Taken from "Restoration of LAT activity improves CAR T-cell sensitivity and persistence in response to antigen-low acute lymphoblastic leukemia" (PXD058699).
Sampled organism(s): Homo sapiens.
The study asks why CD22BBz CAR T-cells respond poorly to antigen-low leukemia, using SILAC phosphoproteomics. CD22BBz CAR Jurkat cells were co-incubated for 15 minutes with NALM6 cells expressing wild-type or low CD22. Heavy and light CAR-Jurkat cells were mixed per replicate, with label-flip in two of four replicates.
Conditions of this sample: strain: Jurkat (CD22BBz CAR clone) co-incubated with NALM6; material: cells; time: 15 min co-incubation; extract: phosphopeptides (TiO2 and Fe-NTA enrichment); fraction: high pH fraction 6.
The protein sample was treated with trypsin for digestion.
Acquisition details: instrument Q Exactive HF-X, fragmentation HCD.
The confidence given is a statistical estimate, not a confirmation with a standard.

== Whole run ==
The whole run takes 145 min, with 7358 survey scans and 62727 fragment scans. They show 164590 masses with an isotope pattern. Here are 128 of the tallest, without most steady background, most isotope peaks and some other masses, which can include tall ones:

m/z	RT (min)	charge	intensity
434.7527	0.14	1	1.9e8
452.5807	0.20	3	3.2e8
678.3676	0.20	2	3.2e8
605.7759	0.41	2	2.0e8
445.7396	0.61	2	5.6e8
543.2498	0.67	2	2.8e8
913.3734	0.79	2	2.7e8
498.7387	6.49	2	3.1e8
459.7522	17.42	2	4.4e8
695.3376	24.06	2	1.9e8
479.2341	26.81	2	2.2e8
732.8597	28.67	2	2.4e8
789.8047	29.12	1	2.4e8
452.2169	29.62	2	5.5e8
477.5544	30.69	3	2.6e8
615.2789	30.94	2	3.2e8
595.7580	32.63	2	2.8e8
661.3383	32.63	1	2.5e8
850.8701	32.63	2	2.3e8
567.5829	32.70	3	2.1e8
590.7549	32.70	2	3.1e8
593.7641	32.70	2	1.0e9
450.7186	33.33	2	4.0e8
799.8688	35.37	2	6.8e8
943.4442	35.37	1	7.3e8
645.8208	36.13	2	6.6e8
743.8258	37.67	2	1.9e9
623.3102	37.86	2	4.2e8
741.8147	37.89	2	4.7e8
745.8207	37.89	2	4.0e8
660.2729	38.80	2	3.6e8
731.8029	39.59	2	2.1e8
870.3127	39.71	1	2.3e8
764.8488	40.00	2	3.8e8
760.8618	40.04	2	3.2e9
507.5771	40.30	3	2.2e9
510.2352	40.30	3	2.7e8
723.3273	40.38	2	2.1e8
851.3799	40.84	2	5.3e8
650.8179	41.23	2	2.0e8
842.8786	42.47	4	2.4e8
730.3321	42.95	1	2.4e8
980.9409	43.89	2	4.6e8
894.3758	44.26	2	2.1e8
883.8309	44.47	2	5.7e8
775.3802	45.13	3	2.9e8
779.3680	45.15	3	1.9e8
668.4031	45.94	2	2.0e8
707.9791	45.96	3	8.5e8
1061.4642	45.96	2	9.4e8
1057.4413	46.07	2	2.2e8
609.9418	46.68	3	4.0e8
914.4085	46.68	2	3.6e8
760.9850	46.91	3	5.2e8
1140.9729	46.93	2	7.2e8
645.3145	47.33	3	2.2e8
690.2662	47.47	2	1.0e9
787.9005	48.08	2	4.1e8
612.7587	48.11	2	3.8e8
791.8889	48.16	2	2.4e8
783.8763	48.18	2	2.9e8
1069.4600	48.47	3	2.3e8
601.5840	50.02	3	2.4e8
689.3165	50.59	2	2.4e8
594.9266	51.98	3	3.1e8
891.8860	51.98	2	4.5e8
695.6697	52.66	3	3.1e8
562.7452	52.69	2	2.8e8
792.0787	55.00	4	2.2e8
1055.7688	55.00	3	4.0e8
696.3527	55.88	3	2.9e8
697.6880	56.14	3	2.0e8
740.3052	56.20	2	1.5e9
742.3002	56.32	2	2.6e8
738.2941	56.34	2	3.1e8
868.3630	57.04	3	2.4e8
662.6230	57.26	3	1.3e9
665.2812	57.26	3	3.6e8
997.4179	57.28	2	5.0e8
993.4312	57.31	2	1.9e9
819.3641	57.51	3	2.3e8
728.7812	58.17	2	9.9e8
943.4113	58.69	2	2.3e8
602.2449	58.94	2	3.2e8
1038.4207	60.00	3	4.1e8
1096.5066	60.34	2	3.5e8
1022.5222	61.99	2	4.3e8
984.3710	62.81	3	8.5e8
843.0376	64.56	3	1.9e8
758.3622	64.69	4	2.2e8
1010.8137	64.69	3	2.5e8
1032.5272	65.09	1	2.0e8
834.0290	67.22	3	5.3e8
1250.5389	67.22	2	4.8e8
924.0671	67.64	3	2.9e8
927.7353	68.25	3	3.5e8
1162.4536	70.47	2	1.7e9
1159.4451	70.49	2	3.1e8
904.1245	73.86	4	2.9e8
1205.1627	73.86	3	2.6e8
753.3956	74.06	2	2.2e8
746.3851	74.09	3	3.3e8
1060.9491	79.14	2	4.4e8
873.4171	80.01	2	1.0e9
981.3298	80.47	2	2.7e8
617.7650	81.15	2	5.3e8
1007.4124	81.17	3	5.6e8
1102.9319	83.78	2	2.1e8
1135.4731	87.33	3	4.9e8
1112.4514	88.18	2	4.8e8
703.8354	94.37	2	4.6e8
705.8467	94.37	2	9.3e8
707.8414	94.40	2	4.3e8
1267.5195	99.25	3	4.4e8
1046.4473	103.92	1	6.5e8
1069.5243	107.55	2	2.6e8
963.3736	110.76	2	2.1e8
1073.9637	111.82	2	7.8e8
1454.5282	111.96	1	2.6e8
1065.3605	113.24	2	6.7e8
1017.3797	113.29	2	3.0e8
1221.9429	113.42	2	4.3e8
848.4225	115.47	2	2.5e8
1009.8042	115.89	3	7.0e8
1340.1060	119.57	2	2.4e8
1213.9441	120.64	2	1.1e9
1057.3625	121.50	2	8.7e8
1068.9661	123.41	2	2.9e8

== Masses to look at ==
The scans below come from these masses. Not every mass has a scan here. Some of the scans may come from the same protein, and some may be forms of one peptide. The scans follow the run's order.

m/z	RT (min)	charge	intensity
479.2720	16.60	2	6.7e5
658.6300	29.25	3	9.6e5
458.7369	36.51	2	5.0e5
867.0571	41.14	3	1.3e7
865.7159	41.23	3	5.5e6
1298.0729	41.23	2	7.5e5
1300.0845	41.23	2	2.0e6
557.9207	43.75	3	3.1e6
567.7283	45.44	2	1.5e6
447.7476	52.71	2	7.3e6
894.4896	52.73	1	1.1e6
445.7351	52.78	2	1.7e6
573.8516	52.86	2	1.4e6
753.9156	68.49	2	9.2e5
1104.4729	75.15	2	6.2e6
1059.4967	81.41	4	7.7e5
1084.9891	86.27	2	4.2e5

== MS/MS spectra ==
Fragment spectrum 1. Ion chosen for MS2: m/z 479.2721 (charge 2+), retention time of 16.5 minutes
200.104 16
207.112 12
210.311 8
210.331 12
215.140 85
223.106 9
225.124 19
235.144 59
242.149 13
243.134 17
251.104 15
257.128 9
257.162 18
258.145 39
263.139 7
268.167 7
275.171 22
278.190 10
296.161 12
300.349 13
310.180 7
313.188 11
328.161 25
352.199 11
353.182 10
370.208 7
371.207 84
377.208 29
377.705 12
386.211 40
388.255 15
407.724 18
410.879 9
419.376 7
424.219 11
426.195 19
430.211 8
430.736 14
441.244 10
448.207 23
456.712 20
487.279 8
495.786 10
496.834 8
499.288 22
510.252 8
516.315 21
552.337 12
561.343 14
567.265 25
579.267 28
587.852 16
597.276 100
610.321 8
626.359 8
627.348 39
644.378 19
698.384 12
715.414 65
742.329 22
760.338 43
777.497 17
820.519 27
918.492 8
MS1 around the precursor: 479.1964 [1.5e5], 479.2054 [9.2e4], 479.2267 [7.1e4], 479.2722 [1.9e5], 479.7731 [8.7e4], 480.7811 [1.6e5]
Peaks accounted for: 275.171 -> y2 | 388.255 -> y3 | 516.315 -> y4 | 644.378 -> y5 | 715.414 -> y6 | 243.134 -> b2 | 257.162 -> y2-H2O | 258.145 -> y2-NH3 | 499.288 -> y4-NH3 | 627.348 -> y5-NH3 | 698.384 -> y6-NH3 | 225.124 -> b2-H2O | 296.161 -> b3-H2O | 424.219 -> b4-H2O | 215.140 -> a2 | 313.188 -> internal LAQ | 328.161 -> internal AQQ | 370.208 -> internal QQI | 441.244 -> internal LAQQ
Best hit: ELAQQIQK
Est. probability: 0.95
From: Eukaryotic initiation factor 4A-I (EIF4A1, P60842) (or a close relative)

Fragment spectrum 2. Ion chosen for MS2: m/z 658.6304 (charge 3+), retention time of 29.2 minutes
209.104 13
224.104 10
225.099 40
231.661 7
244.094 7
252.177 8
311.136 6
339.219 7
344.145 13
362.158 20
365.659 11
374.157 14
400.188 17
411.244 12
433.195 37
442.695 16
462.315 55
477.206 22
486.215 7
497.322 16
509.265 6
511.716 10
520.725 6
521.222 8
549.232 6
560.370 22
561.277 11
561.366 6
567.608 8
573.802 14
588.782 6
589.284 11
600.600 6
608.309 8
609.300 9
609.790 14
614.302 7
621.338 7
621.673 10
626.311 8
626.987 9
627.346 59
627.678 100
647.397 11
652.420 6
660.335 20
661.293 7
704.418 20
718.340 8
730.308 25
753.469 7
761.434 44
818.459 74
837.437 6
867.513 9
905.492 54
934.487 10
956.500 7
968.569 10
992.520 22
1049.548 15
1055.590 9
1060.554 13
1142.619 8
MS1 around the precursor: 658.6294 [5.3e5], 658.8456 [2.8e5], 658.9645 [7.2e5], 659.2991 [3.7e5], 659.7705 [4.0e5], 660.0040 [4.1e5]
Peaks accounted for: 252.177 -> y2 | 462.315 -> y4 | 231.661 -> y4++ | 647.397 -> y6 | 704.418 -> y7 | 761.434 -> y8 | 818.459 -> y9 | 905.492 -> y10 | 992.520 -> y11 | 1049.548 -> y12 | 573.802 -> y13++ | 225.099 -> b2 | 362.158 -> b3 | 433.195 -> b4 | 661.293 -> b6 | 608.309 -> y14-H3PO4++ | 344.145 -> b3-H2O | 730.308 -> b7-H3PO4 | 365.659 -> b7-H3PO4++ | 442.695 -> b9-H3PO4++ | 486.215 -> b10-H3PO4++ | 209.104 -> internal HA
Best hit: SHHAPMS(ph)PGSSGGGGQPLAR(+6)
Est. probability: 0.99
From: AT-rich interactive domain-containing protein 1A (ARID1A, O14497)

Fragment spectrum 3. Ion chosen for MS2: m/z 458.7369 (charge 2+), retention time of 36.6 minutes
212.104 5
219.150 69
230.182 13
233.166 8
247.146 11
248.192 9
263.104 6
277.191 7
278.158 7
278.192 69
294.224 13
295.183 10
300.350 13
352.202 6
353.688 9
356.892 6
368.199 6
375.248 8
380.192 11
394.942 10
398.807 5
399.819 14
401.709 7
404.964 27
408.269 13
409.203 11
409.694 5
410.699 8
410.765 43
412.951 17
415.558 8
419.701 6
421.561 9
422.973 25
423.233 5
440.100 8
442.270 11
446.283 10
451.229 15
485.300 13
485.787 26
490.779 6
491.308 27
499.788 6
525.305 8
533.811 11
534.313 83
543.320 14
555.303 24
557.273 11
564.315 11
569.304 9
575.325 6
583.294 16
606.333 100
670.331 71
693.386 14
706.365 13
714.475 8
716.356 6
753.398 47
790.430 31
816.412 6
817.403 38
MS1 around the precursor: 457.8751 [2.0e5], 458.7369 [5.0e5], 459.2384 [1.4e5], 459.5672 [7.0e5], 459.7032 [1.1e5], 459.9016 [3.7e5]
Peaks accounted for: 295.183 -> y2 | 408.269 -> y3 | 555.303 -> y4 | 278.158 -> y4++ | 670.331 -> y5 | 817.403 -> y6 | 409.203 -> y6++ | 247.146 -> b2 | 491.308 -> y4-CH4SO | 606.333 -> y5-CH4SO | 753.398 -> y6-CH4SO | 219.150 -> a2
Best hit: VFDM(ox)LNR(+6)
Est. probability: 0.99
From: Eukaryotic initiation factor 4A-I (EIF4A1, P60842) (or a close relative)

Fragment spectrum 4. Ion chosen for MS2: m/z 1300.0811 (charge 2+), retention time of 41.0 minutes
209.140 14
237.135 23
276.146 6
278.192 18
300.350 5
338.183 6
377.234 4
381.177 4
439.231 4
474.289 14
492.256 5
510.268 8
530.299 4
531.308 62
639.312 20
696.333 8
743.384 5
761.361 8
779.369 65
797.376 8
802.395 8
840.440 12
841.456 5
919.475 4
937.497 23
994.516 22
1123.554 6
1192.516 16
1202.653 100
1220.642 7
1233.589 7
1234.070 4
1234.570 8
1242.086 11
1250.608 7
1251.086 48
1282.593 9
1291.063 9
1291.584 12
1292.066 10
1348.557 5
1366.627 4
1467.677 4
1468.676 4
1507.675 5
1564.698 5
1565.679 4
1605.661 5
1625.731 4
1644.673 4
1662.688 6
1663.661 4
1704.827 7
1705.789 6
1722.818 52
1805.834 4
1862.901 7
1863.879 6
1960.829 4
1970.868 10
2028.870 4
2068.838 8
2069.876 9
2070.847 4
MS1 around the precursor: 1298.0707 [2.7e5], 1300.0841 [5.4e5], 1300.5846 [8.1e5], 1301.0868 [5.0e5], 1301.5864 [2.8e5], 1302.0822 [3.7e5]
Peaks accounted for: 377.234 -> y3 | 474.289 -> y4 | 531.308 -> y5 | 743.384 -> y7 | 840.440 -> y8 | 937.497 -> y9 | 994.516 -> y10 | 1123.554 -> y11 | 1366.627 -> y13 | 1467.677 -> y14 | 1722.818 -> y17 | 1960.829 -> y19 | 237.135 -> b2 | 338.183 -> b3 | 439.231 -> b4 | 510.268 -> b5 | 639.312 -> b6 | 696.333 -> b7 | 1348.557 -> b13 | 1605.661 -> b15 | 1662.688 -> b16 | 2068.838 -> b20 | 919.475 -> y9-H2O | 1705.789 -> y17-NH3 | 1805.834 -> y18-H3PO4 | 492.256 -> b5-H2O | 779.369 -> b8-H3PO4 | 1507.675 -> b15-H3PO4 | 1564.698 -> b16-H3PO4 | 1644.673 -> b16-H2O | 1970.868 -> b20-H3PO4 | 209.140 -> a2 | 1251.086 -> p-H3PO4++ | 1291.063 -> p-H2O++ | 1291.584 -> p-NH3++ | 381.177 -> internal EGPP | 1468.676 -> y14 13C
Best hit: HVTTAEGT(ph)PGTTDQEGPPPDGPPEK(+4)
Est. probability: 0.95
From: AT-rich interactive domain-containing protein 1A (ARID1A, O14497)

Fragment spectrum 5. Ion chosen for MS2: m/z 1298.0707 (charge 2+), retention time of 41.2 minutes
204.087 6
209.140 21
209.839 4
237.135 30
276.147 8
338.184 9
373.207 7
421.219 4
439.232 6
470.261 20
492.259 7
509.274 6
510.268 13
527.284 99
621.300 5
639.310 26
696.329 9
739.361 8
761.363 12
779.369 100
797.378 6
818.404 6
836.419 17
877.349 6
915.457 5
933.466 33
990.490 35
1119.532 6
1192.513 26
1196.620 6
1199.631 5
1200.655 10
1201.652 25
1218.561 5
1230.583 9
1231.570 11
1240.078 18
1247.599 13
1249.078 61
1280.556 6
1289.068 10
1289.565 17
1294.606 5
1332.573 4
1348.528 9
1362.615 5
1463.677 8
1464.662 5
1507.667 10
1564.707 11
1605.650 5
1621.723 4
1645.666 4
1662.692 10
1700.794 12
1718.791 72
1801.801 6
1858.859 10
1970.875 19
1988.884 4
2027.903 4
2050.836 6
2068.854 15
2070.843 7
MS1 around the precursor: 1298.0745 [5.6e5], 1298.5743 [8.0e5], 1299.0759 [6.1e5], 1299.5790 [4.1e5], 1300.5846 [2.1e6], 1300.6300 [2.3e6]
Relative to scan 4, this peptide measures about 4.02 Da lighter. The peaks in common include scan 4's b4, b5, b6, b7, b13, b15, b16 and b20. Shifted by that mass: that scan's y3 to 373.207, y4 to 470.261, y5 to 527.284, y7 to 739.361, y8 to 836.419.
Peaks accounted for: 373.207 -> y3 | 470.261 -> y4 | 527.284 -> y5 | 739.361 -> y7 | 836.419 -> y8 | 933.466 -> y9 | 990.490 -> y10 | 1119.532 -> y11 | 1247.599 -> y12 | 1362.615 -> y13 | 1463.677 -> y14 | 1564.707 -> y15 | 1621.723 -> y16 | 1718.791 -> y17 | 237.135 -> b2 | 338.184 -> b3 | 439.232 -> b4 | 510.268 -> b5 | 639.310 -> b6 | 696.329 -> b7 | 877.349 -> b8 | 1348.528 -> b13 | 1605.650 -> b15 | 1662.692 -> b16 | 2068.854 -> b20 | 509.274 -> y5-H2O | 818.404 -> y8-H2O | 915.457 -> y9-H2O | 1230.583 -> y12-NH3 | 1700.794 -> y17-H2O | 1801.801 -> y18-H3PO4 | 1858.859 -> y19-H3PO4 | 421.219 -> b4-H2O | 492.259 -> b5-H2O | 621.300 -> b6-H2O | 779.369 -> b8-H3PO4 | 1507.667 -> b15-H3PO4 | 1645.666 -> b16-NH3 | 1970.875 -> b20-H3PO4 | 2050.836 -> b20-H2O | 2027.903 -> b21-H3PO4 | 209.140 -> a2 | 1249.078 -> p-H3PO4++ | 1289.068 -> p-H2O++ | 1289.565 -> p-NH3++
Best hit: HVTTAEGT(ph)PGTTDQEGPPPDGPPEK
Est. probability: 0.98
From: AT-rich interactive domain-containing protein 1A (ARID1A, O14497)

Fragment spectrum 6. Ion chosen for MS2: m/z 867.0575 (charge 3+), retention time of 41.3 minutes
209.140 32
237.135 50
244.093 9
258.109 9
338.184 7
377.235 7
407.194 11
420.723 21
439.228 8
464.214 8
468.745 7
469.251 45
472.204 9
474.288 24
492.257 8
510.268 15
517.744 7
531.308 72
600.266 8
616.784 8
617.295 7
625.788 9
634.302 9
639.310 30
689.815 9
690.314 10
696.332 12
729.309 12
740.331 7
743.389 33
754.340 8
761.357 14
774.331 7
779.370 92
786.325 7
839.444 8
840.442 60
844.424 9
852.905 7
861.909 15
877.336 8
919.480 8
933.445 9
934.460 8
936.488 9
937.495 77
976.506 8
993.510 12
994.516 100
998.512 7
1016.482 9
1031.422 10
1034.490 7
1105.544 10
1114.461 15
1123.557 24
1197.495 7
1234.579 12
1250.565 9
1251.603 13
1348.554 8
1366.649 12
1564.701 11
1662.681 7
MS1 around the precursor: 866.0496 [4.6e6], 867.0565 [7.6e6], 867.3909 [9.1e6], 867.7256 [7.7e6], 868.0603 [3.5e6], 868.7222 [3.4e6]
Same neutral mass as scan 4, in a different charge state and at about the same time. Recurring here: scan 4's y4, y5, y7, y8, y9, y10, y11 and y13.
Peaks accounted for: 377.235 -> y3 | 474.288 -> y4 | 531.308 -> y5 | 743.389 -> y7 | 840.442 -> y8 | 420.723 -> y8++ | 937.495 -> y9 | 469.251 -> y9++ | 994.516 -> y10 | 1123.557 -> y11 | 1366.649 -> y13 | 861.909 -> y17++ | 237.135 -> b2 | 338.184 -> b3 | 439.228 -> b4 | 510.268 -> b5 | 639.310 -> b6 | 696.332 -> b7 | 1031.422 -> b10 | 1348.554 -> b13 | 1662.681 -> b16 | 919.480 -> y9-H2O | 976.506 -> y10-H2O | 1105.544 -> y11-H2O | 852.905 -> y17-H2O++ | 492.257 -> b5-H2O | 779.370 -> b8-H3PO4 | 933.445 -> b10-H3PO4 | 1034.490 -> b11-H3PO4 | 1114.461 -> b11-H2O | 517.744 -> b11-H3PO4++ | 1250.565 -> b13-H3PO4 | 625.788 -> b13-H3PO4++ | 689.815 -> b14-H3PO4++ | 754.340 -> b15-H3PO4++ | 1564.701 -> b16-H3PO4 | 209.140 -> a2 | 244.093 -> internal DQ | 258.109 -> internal QE | 407.194 -> internal PPPD | 464.214 -> internal PPPDG | 472.204 -> internal PGTTD | 600.266 -> internal PGTTDQ | 690.314 -> b14-H3PO4++ 13C
Best hit: HVTTAEGT(ph)PGTTDQEGPPPDGPPEK(+4)
Est. probability: 0.99
From: AT-rich interactive domain-containing protein 1A (ARID1A, O14497)

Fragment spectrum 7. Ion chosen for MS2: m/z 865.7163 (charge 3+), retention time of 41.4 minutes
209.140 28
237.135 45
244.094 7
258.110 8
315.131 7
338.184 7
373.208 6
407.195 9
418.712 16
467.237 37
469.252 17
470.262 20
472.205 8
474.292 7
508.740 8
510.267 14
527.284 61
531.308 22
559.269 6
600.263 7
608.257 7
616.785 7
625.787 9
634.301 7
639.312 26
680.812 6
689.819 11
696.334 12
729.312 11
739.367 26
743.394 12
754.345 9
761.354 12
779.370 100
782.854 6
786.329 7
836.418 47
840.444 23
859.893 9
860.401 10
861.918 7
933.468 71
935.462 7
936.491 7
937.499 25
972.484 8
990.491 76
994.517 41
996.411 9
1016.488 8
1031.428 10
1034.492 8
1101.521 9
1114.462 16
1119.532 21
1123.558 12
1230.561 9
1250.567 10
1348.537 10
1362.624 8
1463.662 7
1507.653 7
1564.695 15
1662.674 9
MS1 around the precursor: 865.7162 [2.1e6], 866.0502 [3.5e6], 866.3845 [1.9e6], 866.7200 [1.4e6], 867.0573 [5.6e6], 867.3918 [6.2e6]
Same neutral mass as scan 5, at another charge and at about the same time. Shared peaks include scan 5's y7, y8, y9, y10, y11, y13, y14 and y15.
Peaks accounted for: 373.208 -> y3 | 470.262 -> y4 | 527.284 -> y5 | 739.367 -> y7 | 836.418 -> y8 | 418.712 -> y8++ | 933.468 -> y9 | 467.237 -> y9++ | 990.491 -> y10 | 1119.532 -> y11 | 1362.624 -> y13 | 1463.662 -> y14 | 1564.695 -> y15 | 782.854 -> y15++ | 859.893 -> y17++ | 237.135 -> b2 | 338.184 -> b3 | 510.267 -> b5 | 639.312 -> b6 | 696.334 -> b7 | 1031.428 -> b10 | 1348.537 -> b13 | 1662.674 -> b16 | 972.484 -> y10-H2O | 1101.521 -> y11-H2O | 1230.561 -> y12-NH3 | 779.370 -> b8-H3PO4 | 1034.492 -> b11-H3PO4 | 1114.462 -> b11-H2O | 608.257 -> b12-H2O++ | 1250.567 -> b13-H3PO4 | 625.787 -> b13-H3PO4++ | 689.819 -> b14-H3PO4++ | 1507.653 -> b15-H3PO4 | 754.345 -> b15-H3PO4++ | 209.140 -> a2 | 244.094 -> internal DQ | 258.110 -> internal QE | 315.131 -> internal QEG | 407.195 -> internal PPPD | 472.205 -> internal PGTTD | 600.263 -> internal PGTTDQ | 860.401 -> y17++ 13C
Best hit: HVTTAEGT(ph)PGTTDQEGPPPDGPPEK
Est. probability: 0.98
From: AT-rich interactive domain-containing protein 1A (ARID1A, O14497)

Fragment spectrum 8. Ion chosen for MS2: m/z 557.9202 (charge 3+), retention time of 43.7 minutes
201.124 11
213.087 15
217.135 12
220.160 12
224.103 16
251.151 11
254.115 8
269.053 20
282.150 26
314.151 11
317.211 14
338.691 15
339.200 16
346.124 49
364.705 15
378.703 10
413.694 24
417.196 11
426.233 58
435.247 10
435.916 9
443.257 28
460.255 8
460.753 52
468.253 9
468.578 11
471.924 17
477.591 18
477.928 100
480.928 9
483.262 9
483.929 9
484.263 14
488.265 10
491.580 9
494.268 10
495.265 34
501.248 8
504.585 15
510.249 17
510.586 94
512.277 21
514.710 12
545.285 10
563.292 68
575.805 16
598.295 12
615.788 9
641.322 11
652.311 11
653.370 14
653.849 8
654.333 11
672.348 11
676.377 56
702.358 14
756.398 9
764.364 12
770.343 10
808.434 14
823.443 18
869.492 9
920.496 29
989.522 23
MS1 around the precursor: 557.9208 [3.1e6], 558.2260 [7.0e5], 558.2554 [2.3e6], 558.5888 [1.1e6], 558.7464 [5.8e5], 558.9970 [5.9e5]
Peaks accounted for: 339.200 -> y3 | 426.233 -> y4 | 563.292 -> y5 | 282.150 -> y5++ | 676.377 -> y6 | 338.691 -> y6++ | 823.443 -> y7 | 920.496 -> y8 | 460.753 -> y8++ | 702.358 -> y12++ | 269.053 -> b2 | 545.285 -> y5-H2O | 989.522 -> y9-H3PO4 | 495.265 -> y9-H3PO4++ | 653.370 -> y12-H3PO4++ | 317.211 -> internal PSK(+4)
Best hit: TS(ph)PSK(+4)S(ph)PFLHSGMK(+4)
Est. probability: 0.90
Alternative assignments: T(ph)SPSK(+4)S(ph)PFLHSGMK(+4) - 0.05
From: AT-rich interactive domain-containing protein 1A (ARID1A, O14497)

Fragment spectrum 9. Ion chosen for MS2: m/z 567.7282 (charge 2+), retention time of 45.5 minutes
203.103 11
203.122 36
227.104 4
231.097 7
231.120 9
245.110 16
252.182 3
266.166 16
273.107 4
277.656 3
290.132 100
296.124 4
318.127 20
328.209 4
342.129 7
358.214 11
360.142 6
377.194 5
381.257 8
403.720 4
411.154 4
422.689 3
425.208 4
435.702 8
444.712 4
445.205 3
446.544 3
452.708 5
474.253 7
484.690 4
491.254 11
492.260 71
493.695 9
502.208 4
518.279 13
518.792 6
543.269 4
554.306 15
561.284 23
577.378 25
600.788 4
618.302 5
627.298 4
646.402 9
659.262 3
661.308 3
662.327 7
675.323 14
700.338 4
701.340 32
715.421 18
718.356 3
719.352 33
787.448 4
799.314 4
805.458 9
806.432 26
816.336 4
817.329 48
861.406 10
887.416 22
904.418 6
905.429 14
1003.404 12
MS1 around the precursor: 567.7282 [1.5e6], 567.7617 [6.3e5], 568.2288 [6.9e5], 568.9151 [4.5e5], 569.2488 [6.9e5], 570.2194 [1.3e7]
Peaks accounted for: 266.166 -> y2 | 492.260 -> y4 | 659.262 -> y5 | 817.329 -> y7 | 1003.404 -> y8 | 502.208 -> y8++ | 318.127 -> b2 | 377.194 -> y3-H2O | 474.253 -> y4-H2O | 561.284 -> y5-H3PO4 | 662.327 -> y6-H3PO4 | 719.352 -> y7-H3PO4 | 799.314 -> y7-H2O | 905.429 -> y8-H3PO4 | 493.695 -> y8-NH3++ | 290.132 -> a2 | 227.104 -> internal PE | 342.129 -> internal PED
Best hit: MWGTS(ph)PEDK(+4)
Est. probability: 0.99
From: mRNA (2'-O-methyladenosine-N(6)-)-methyltransferase (PCIF1, Q9H4Z3)

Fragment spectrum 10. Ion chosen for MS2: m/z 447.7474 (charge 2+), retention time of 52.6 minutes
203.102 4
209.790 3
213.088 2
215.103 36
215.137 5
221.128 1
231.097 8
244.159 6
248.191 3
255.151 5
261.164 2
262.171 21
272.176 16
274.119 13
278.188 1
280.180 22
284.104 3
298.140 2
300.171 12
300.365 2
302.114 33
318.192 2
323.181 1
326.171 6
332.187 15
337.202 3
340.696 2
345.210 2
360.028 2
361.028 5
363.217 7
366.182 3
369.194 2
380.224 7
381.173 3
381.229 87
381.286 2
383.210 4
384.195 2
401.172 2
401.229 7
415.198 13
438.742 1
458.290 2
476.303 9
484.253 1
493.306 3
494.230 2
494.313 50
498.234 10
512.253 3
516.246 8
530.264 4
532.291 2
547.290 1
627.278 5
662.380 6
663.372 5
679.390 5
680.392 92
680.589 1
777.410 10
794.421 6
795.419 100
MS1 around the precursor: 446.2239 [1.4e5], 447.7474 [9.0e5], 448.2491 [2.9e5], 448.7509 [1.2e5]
Peaks accounted for: 280.180 -> y2 | 381.229 -> y3 | 494.313 -> y4 | 680.392 -> y5 | 340.696 -> y5++ | 795.419 -> y6 | 215.103 -> b2 | 262.171 -> y2-H2O | 363.217 -> y3-H2O | 476.303 -> y4-H2O | 662.380 -> y5-H2O | 663.372 -> y5-NH3 | 332.187 -> y5-NH3++ | 777.410 -> y6-H2O | 438.742 -> p-H2O++ | 203.102 -> internal TE-CO | 213.088 -> internal TE-H2O | 215.137 -> internal LT | 231.097 -> internal TE | 272.176 -> internal WL-CO | 274.119 -> internal DW-CO | 300.171 -> internal WL | 302.114 -> internal DW | 415.198 -> internal DWL | 516.246 -> internal DWLT | 530.264 -> internal WLTE
Best hit: VDWLTEK(+4)
Est. probability: 0.99
From: Eukaryotic initiation factor 4A-I (EIF4A1, P60842) (or a close relative)

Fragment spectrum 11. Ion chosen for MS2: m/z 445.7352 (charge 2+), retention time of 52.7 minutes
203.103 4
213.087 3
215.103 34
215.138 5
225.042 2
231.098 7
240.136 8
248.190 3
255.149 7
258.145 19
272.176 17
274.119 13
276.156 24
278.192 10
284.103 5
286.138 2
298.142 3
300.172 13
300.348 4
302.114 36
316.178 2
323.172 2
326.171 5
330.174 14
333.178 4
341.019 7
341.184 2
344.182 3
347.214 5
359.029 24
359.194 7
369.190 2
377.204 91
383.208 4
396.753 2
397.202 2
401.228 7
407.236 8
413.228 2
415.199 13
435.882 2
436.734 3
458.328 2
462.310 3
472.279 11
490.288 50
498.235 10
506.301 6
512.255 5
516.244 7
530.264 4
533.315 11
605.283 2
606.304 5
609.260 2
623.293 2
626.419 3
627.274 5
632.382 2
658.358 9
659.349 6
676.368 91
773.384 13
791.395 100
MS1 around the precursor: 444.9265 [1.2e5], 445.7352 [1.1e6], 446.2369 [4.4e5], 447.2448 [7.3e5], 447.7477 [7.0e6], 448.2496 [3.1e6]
Against scan 10, this peptide measures about 4.02 Da lighter. Shared peaks include scan 10's b2. Moved by the same mass: scan 10's y2 to 276.156, y3 to 377.204, y4 to 490.288, y5 to 676.368, y6 to 791.395.
Peaks accounted for: 276.156 -> y2 | 377.204 -> y3 | 490.288 -> y4 | 676.368 -> y5 | 791.395 -> y6 | 215.103 -> b2 | 258.145 -> y2-H2O | 359.194 -> y3-H2O | 472.279 -> y4-H2O | 658.358 -> y5-H2O | 330.174 -> y5-NH3++ | 773.384 -> y6-H2O | 436.734 -> p-H2O++ | 203.103 -> internal TE-CO | 213.087 -> internal TE-H2O | 215.138 -> internal LT | 231.098 -> internal TE | 272.176 -> internal WL-CO | 274.119 -> internal DW-CO | 300.172 -> internal WL | 302.114 -> internal DW | 326.171 -> internal LTE-H2O | 344.182 -> internal LTE | 415.199 -> internal DWL | 516.244 -> internal DWLT | 530.264 -> internal WLTE
Best hit: VDWLTEK
Est. probability: 0.95
From: Eukaryotic initiation factor 4A-I (EIF4A1, P60842) (or a close relative)

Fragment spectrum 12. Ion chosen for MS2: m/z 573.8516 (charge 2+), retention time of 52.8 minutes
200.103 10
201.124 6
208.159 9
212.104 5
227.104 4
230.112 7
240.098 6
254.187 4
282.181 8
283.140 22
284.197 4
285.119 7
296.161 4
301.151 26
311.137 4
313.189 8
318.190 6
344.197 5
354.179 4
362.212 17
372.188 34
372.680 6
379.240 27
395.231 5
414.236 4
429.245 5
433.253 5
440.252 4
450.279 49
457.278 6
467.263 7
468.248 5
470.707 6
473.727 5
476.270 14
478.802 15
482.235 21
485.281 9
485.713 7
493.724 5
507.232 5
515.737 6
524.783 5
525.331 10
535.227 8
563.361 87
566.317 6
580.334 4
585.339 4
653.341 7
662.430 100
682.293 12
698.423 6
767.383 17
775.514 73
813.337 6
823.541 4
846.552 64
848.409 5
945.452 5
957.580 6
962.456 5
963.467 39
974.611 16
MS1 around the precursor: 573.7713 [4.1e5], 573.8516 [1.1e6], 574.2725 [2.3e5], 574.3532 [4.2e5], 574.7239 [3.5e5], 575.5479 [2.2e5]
Peaks accounted for: 379.240 -> y3 | 450.279 -> y4 | 563.361 -> y5 | 662.430 -> y6 | 775.514 -> y7 | 846.552 -> y8 | 974.611 -> y9 | 301.151 -> b3 | 372.188 -> b4 | 362.212 -> y3-NH3 | 433.253 -> y4-NH3 | 957.580 -> y9-NH3 | 478.802 -> y9-H2O++ | 283.140 -> b3-H2O | 354.179 -> b4-H2O | 467.263 -> b5-H2O | 468.248 -> b5-NH3 | 200.103 -> internal QA | 212.104 -> internal TQ-H2O | 230.112 -> internal TQ | 282.181 -> internal LAP | 284.197 -> internal ALV | 313.189 -> internal QAL | 414.236 -> internal TQAL
Best hit: ATQALVLAPTR(+6)
Est. probability: 0.99
From: Eukaryotic initiation factor 4A-I (EIF4A1, P60842)

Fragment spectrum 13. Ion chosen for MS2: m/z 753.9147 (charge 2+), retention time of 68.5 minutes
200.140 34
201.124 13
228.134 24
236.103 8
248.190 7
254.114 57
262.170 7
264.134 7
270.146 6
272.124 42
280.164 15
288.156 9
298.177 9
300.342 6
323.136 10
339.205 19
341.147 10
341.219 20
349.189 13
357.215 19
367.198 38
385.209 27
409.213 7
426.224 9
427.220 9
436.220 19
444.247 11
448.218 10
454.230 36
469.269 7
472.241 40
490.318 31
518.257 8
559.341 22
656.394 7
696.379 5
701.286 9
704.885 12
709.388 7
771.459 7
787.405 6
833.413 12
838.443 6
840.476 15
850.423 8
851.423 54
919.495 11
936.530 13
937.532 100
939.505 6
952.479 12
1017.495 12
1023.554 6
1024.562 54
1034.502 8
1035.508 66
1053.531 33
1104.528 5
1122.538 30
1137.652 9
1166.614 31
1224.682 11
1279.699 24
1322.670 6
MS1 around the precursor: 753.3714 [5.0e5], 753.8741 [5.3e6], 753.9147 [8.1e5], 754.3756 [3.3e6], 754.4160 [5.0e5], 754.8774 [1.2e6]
Peaks accounted for: 339.205 -> y3 | 709.388 -> y6 | 838.443 -> y7 | 952.479 -> y8 | 1053.531 -> y9 | 1166.614 -> y10 | 1279.699 -> y11 | 228.134 -> b2 | 341.219 -> b3 | 1035.508 -> y9-H2O | 518.257 -> y9-H2O++ | 200.140 -> a2
Best hit: NILLTNEQLESAR(+6)
Est. probability: 0.99
From: Sideroflexin-1 (SFXN1, Q9H9B4)

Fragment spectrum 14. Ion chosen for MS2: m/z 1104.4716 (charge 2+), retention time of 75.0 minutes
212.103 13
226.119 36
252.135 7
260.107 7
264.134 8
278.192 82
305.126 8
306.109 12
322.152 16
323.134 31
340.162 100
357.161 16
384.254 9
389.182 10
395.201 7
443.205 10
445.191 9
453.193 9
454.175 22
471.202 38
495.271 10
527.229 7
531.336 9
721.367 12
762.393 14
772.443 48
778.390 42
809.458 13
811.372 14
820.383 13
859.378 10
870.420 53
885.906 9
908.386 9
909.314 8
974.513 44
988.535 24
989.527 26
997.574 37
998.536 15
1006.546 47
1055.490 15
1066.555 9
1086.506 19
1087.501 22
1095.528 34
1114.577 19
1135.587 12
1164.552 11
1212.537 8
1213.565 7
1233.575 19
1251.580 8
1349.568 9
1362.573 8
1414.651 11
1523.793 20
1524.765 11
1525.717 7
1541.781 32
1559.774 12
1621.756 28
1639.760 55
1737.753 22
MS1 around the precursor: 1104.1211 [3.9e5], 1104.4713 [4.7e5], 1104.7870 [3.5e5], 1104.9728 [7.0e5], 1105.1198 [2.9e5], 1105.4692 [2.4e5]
Peaks accounted for: 278.192 -> y2 | 445.191 -> y3 | 870.420 -> y8 | 1095.528 -> y10 | 1349.568 -> y12 | 212.103 -> b2 | 340.162 -> b3 | 471.202 -> b4 | 859.378 -> b7 | 531.336 -> y5-H3PO4 | 772.443 -> y8-H3PO4 | 1164.552 -> y11-H3PO4 | 1251.580 -> y12-H3PO4 | 1414.651 -> y13-H3PO4 | 1639.760 -> y15-H3PO4 | 820.383 -> y15-H3PO4++ | 885.906 -> y16-H3PO4++ | 322.152 -> b3-H2O | 323.134 -> b3-NH3 | 453.193 -> b4-H2O | 454.175 -> b4-NH3 | 443.205 -> a4 | 1055.490 -> p-H3PO4++ | 226.119 -> internal PQ | 260.107 -> internal QM | 357.161 -> internal PQM | 389.182 -> internal PQY
Best hit: NPQMPQYSS(ph)PQPGSALS(ph)PR(+6)
Est. probability: 0.85
Alternative assignments: NPQMPQYS(ph)SPQPGSALS(ph)PR(+6) - 0.10
From: AT-rich interactive domain-containing protein 1A (ARID1A, O14497)

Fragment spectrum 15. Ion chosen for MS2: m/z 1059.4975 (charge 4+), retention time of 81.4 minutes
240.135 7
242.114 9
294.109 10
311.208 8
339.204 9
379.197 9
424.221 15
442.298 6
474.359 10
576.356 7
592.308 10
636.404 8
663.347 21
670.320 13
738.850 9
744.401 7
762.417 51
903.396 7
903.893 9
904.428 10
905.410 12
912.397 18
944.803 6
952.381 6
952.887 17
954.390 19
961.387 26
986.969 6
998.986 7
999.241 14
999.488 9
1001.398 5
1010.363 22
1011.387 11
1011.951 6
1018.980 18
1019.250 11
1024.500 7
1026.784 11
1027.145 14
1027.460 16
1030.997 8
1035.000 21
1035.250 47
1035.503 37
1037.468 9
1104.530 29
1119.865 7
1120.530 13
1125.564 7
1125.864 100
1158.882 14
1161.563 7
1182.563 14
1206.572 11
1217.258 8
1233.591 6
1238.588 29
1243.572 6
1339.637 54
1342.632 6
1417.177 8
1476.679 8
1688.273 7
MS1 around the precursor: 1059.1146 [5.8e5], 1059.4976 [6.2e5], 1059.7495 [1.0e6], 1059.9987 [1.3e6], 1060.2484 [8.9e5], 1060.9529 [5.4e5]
Peaks accounted for: 424.221 -> y3 | 1024.500 -> y9 | 1339.637 -> y12 | 670.320 -> y12++ | 1476.679 -> y13 | 738.850 -> y13++ | 904.428 -> y16++ | 1238.588 -> y23++ | 944.803 -> y26+++ | 1688.273 -> y31++ | 1125.864 -> y31+++ | 1158.882 -> y32+++ | 1182.563 -> y33+++ | 242.114 -> b3 | 1027.460 -> b30+++ | 592.308 -> b7-H3PO4 | 663.347 -> b8-H3PO4 | 762.417 -> b9-H3PO4 | 1104.530 -> b22-H2O++ | 1035.000 -> p-H3PO4++++ | 240.135 -> internal PAA | 339.204 -> internal PAAV | 1035.250 -> p-H3PO4++++ 13C | 1035.503 -> p-H3PO4++++ 13C2
Best hit: SGPLS(ph)PAAVPGNQM(ox)PPR(+6)PPSGQSDSIMHPSMNQSSIAQDR(+6)
Est. probability: 0.75
Alternative assignments: SGPLS(ph)PAAVPGNQMPPR(+6)PPSGQSDSIM(ox)HPSMNQSSIAQDR(+6) - 0.05
From: AT-rich interactive domain-containing protein 1A (ARID1A, O14497)

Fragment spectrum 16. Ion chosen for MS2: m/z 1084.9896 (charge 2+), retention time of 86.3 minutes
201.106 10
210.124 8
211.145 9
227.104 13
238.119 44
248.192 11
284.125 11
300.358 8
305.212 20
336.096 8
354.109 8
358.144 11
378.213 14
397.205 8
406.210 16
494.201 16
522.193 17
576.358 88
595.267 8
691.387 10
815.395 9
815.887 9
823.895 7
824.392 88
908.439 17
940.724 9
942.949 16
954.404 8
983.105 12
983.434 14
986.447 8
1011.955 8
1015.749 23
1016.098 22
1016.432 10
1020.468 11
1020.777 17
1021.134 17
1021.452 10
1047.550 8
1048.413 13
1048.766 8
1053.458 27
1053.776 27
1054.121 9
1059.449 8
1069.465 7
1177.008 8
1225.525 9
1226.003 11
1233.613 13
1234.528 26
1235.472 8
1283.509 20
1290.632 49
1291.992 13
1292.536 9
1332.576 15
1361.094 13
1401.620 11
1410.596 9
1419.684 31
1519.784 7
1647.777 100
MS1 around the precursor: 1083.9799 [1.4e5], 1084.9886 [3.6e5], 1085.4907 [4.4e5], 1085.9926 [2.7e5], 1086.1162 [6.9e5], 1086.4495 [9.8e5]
Peaks accounted for: 248.192 -> y2 | 305.212 -> y3 | 1047.550 -> y9 | 1233.613 -> y11 | 1290.632 -> y12 | 1419.684 -> y13 | 1647.777 -> y15 | 824.392 -> y15++ | 908.439 -> y17++ | 354.109 -> b3 | 522.193 -> b5 | 815.395 -> y15-H2O++ | 815.887 -> y15-NH3++ | 942.949 -> y18-H3PO4++ | 983.434 -> y18-NH3++ | 986.447 -> y19-H3PO4++ | 336.096 -> b3-H2O | 494.201 -> a5 | 358.144 -> internal PME
Best hit: VSS(ph)PAPMEGGEEEEELLGPK(+4)
Est. probability: 0.90
From: AT-rich interactive domain-containing protein 1A (ARID1A, O14497)

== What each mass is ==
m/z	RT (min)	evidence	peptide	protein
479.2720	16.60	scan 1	ELAQQIQK	EIF4A1 (or a close relative)
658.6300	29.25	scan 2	SHHAPMS(ph)PGSSGGGGQPLAR(+6)	ARID1A
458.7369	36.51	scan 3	VFDM(ox)LNR(+6)	EIF4A1 (or a close relative)
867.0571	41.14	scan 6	HVTTAEGT(ph)PGTTDQEGPPPDGPPEK(+4)	ARID1A
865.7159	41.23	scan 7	HVTTAEGT(ph)PGTTDQEGPPPDGPPEK	ARID1A
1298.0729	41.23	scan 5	HVTTAEGT(ph)PGTTDQEGPPPDGPPEK	ARID1A
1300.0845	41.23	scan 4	HVTTAEGT(ph)PGTTDQEGPPPDGPPEK(+4)	ARID1A
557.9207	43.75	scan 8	TS(ph)PSK(+4)S(ph)PFLHSGMK(+4) (site uncertain)	ARID1A
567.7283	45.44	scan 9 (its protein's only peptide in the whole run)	MWGTS(ph)PEDK(+4)	PCIF1 (rests on one peptide)
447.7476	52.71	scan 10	VDWLTEK(+4)	EIF4A1 (or a close relative)
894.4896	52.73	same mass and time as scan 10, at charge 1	VDWLTEK(+4)	EIF4A1 (or a close relative)
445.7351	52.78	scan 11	VDWLTEK	EIF4A1 (or a close relative)
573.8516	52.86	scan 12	ATQALVLAPTR(+6)	EIF4A1
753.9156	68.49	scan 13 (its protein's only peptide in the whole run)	NILLTNEQLESAR(+6)	SFXN1 (rests on one peptide)
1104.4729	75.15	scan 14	NPQMPQYSS(ph)PQPGSALS(ph)PR(+6) (site uncertain)	ARID1A
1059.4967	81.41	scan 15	SGPLS(ph)PAAVPGNQM(ox)PPR(+6)PPSGQSDSIMHPSMNQSSIAQDR(+6) (site uncertain)	ARID1A
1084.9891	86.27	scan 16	VSS(ph)PAPMEGGEEEEELLGPK(+4)	ARID1A

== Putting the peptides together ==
- Scans 1, 3, 10, 11 and 12: 4 peptides of Eukaryotic initiation factor 4A-I (EIF4A1, P60842). These scans cover residues 100-118, 162-168 and 285-291 of its 406 residues. 3 of the peptides could also come from a close relative.
- Scans 2, 4, 5, 6, 7, 8, 14, 15 and 16: 6 peptides of AT-rich interactive domain-containing protein 1A (ARID1A, O14497). These scans cover residues 357-376, 711-750, 756-774, 1599-1612, 1753-1772 and 1881-1905 of its 2285 residues.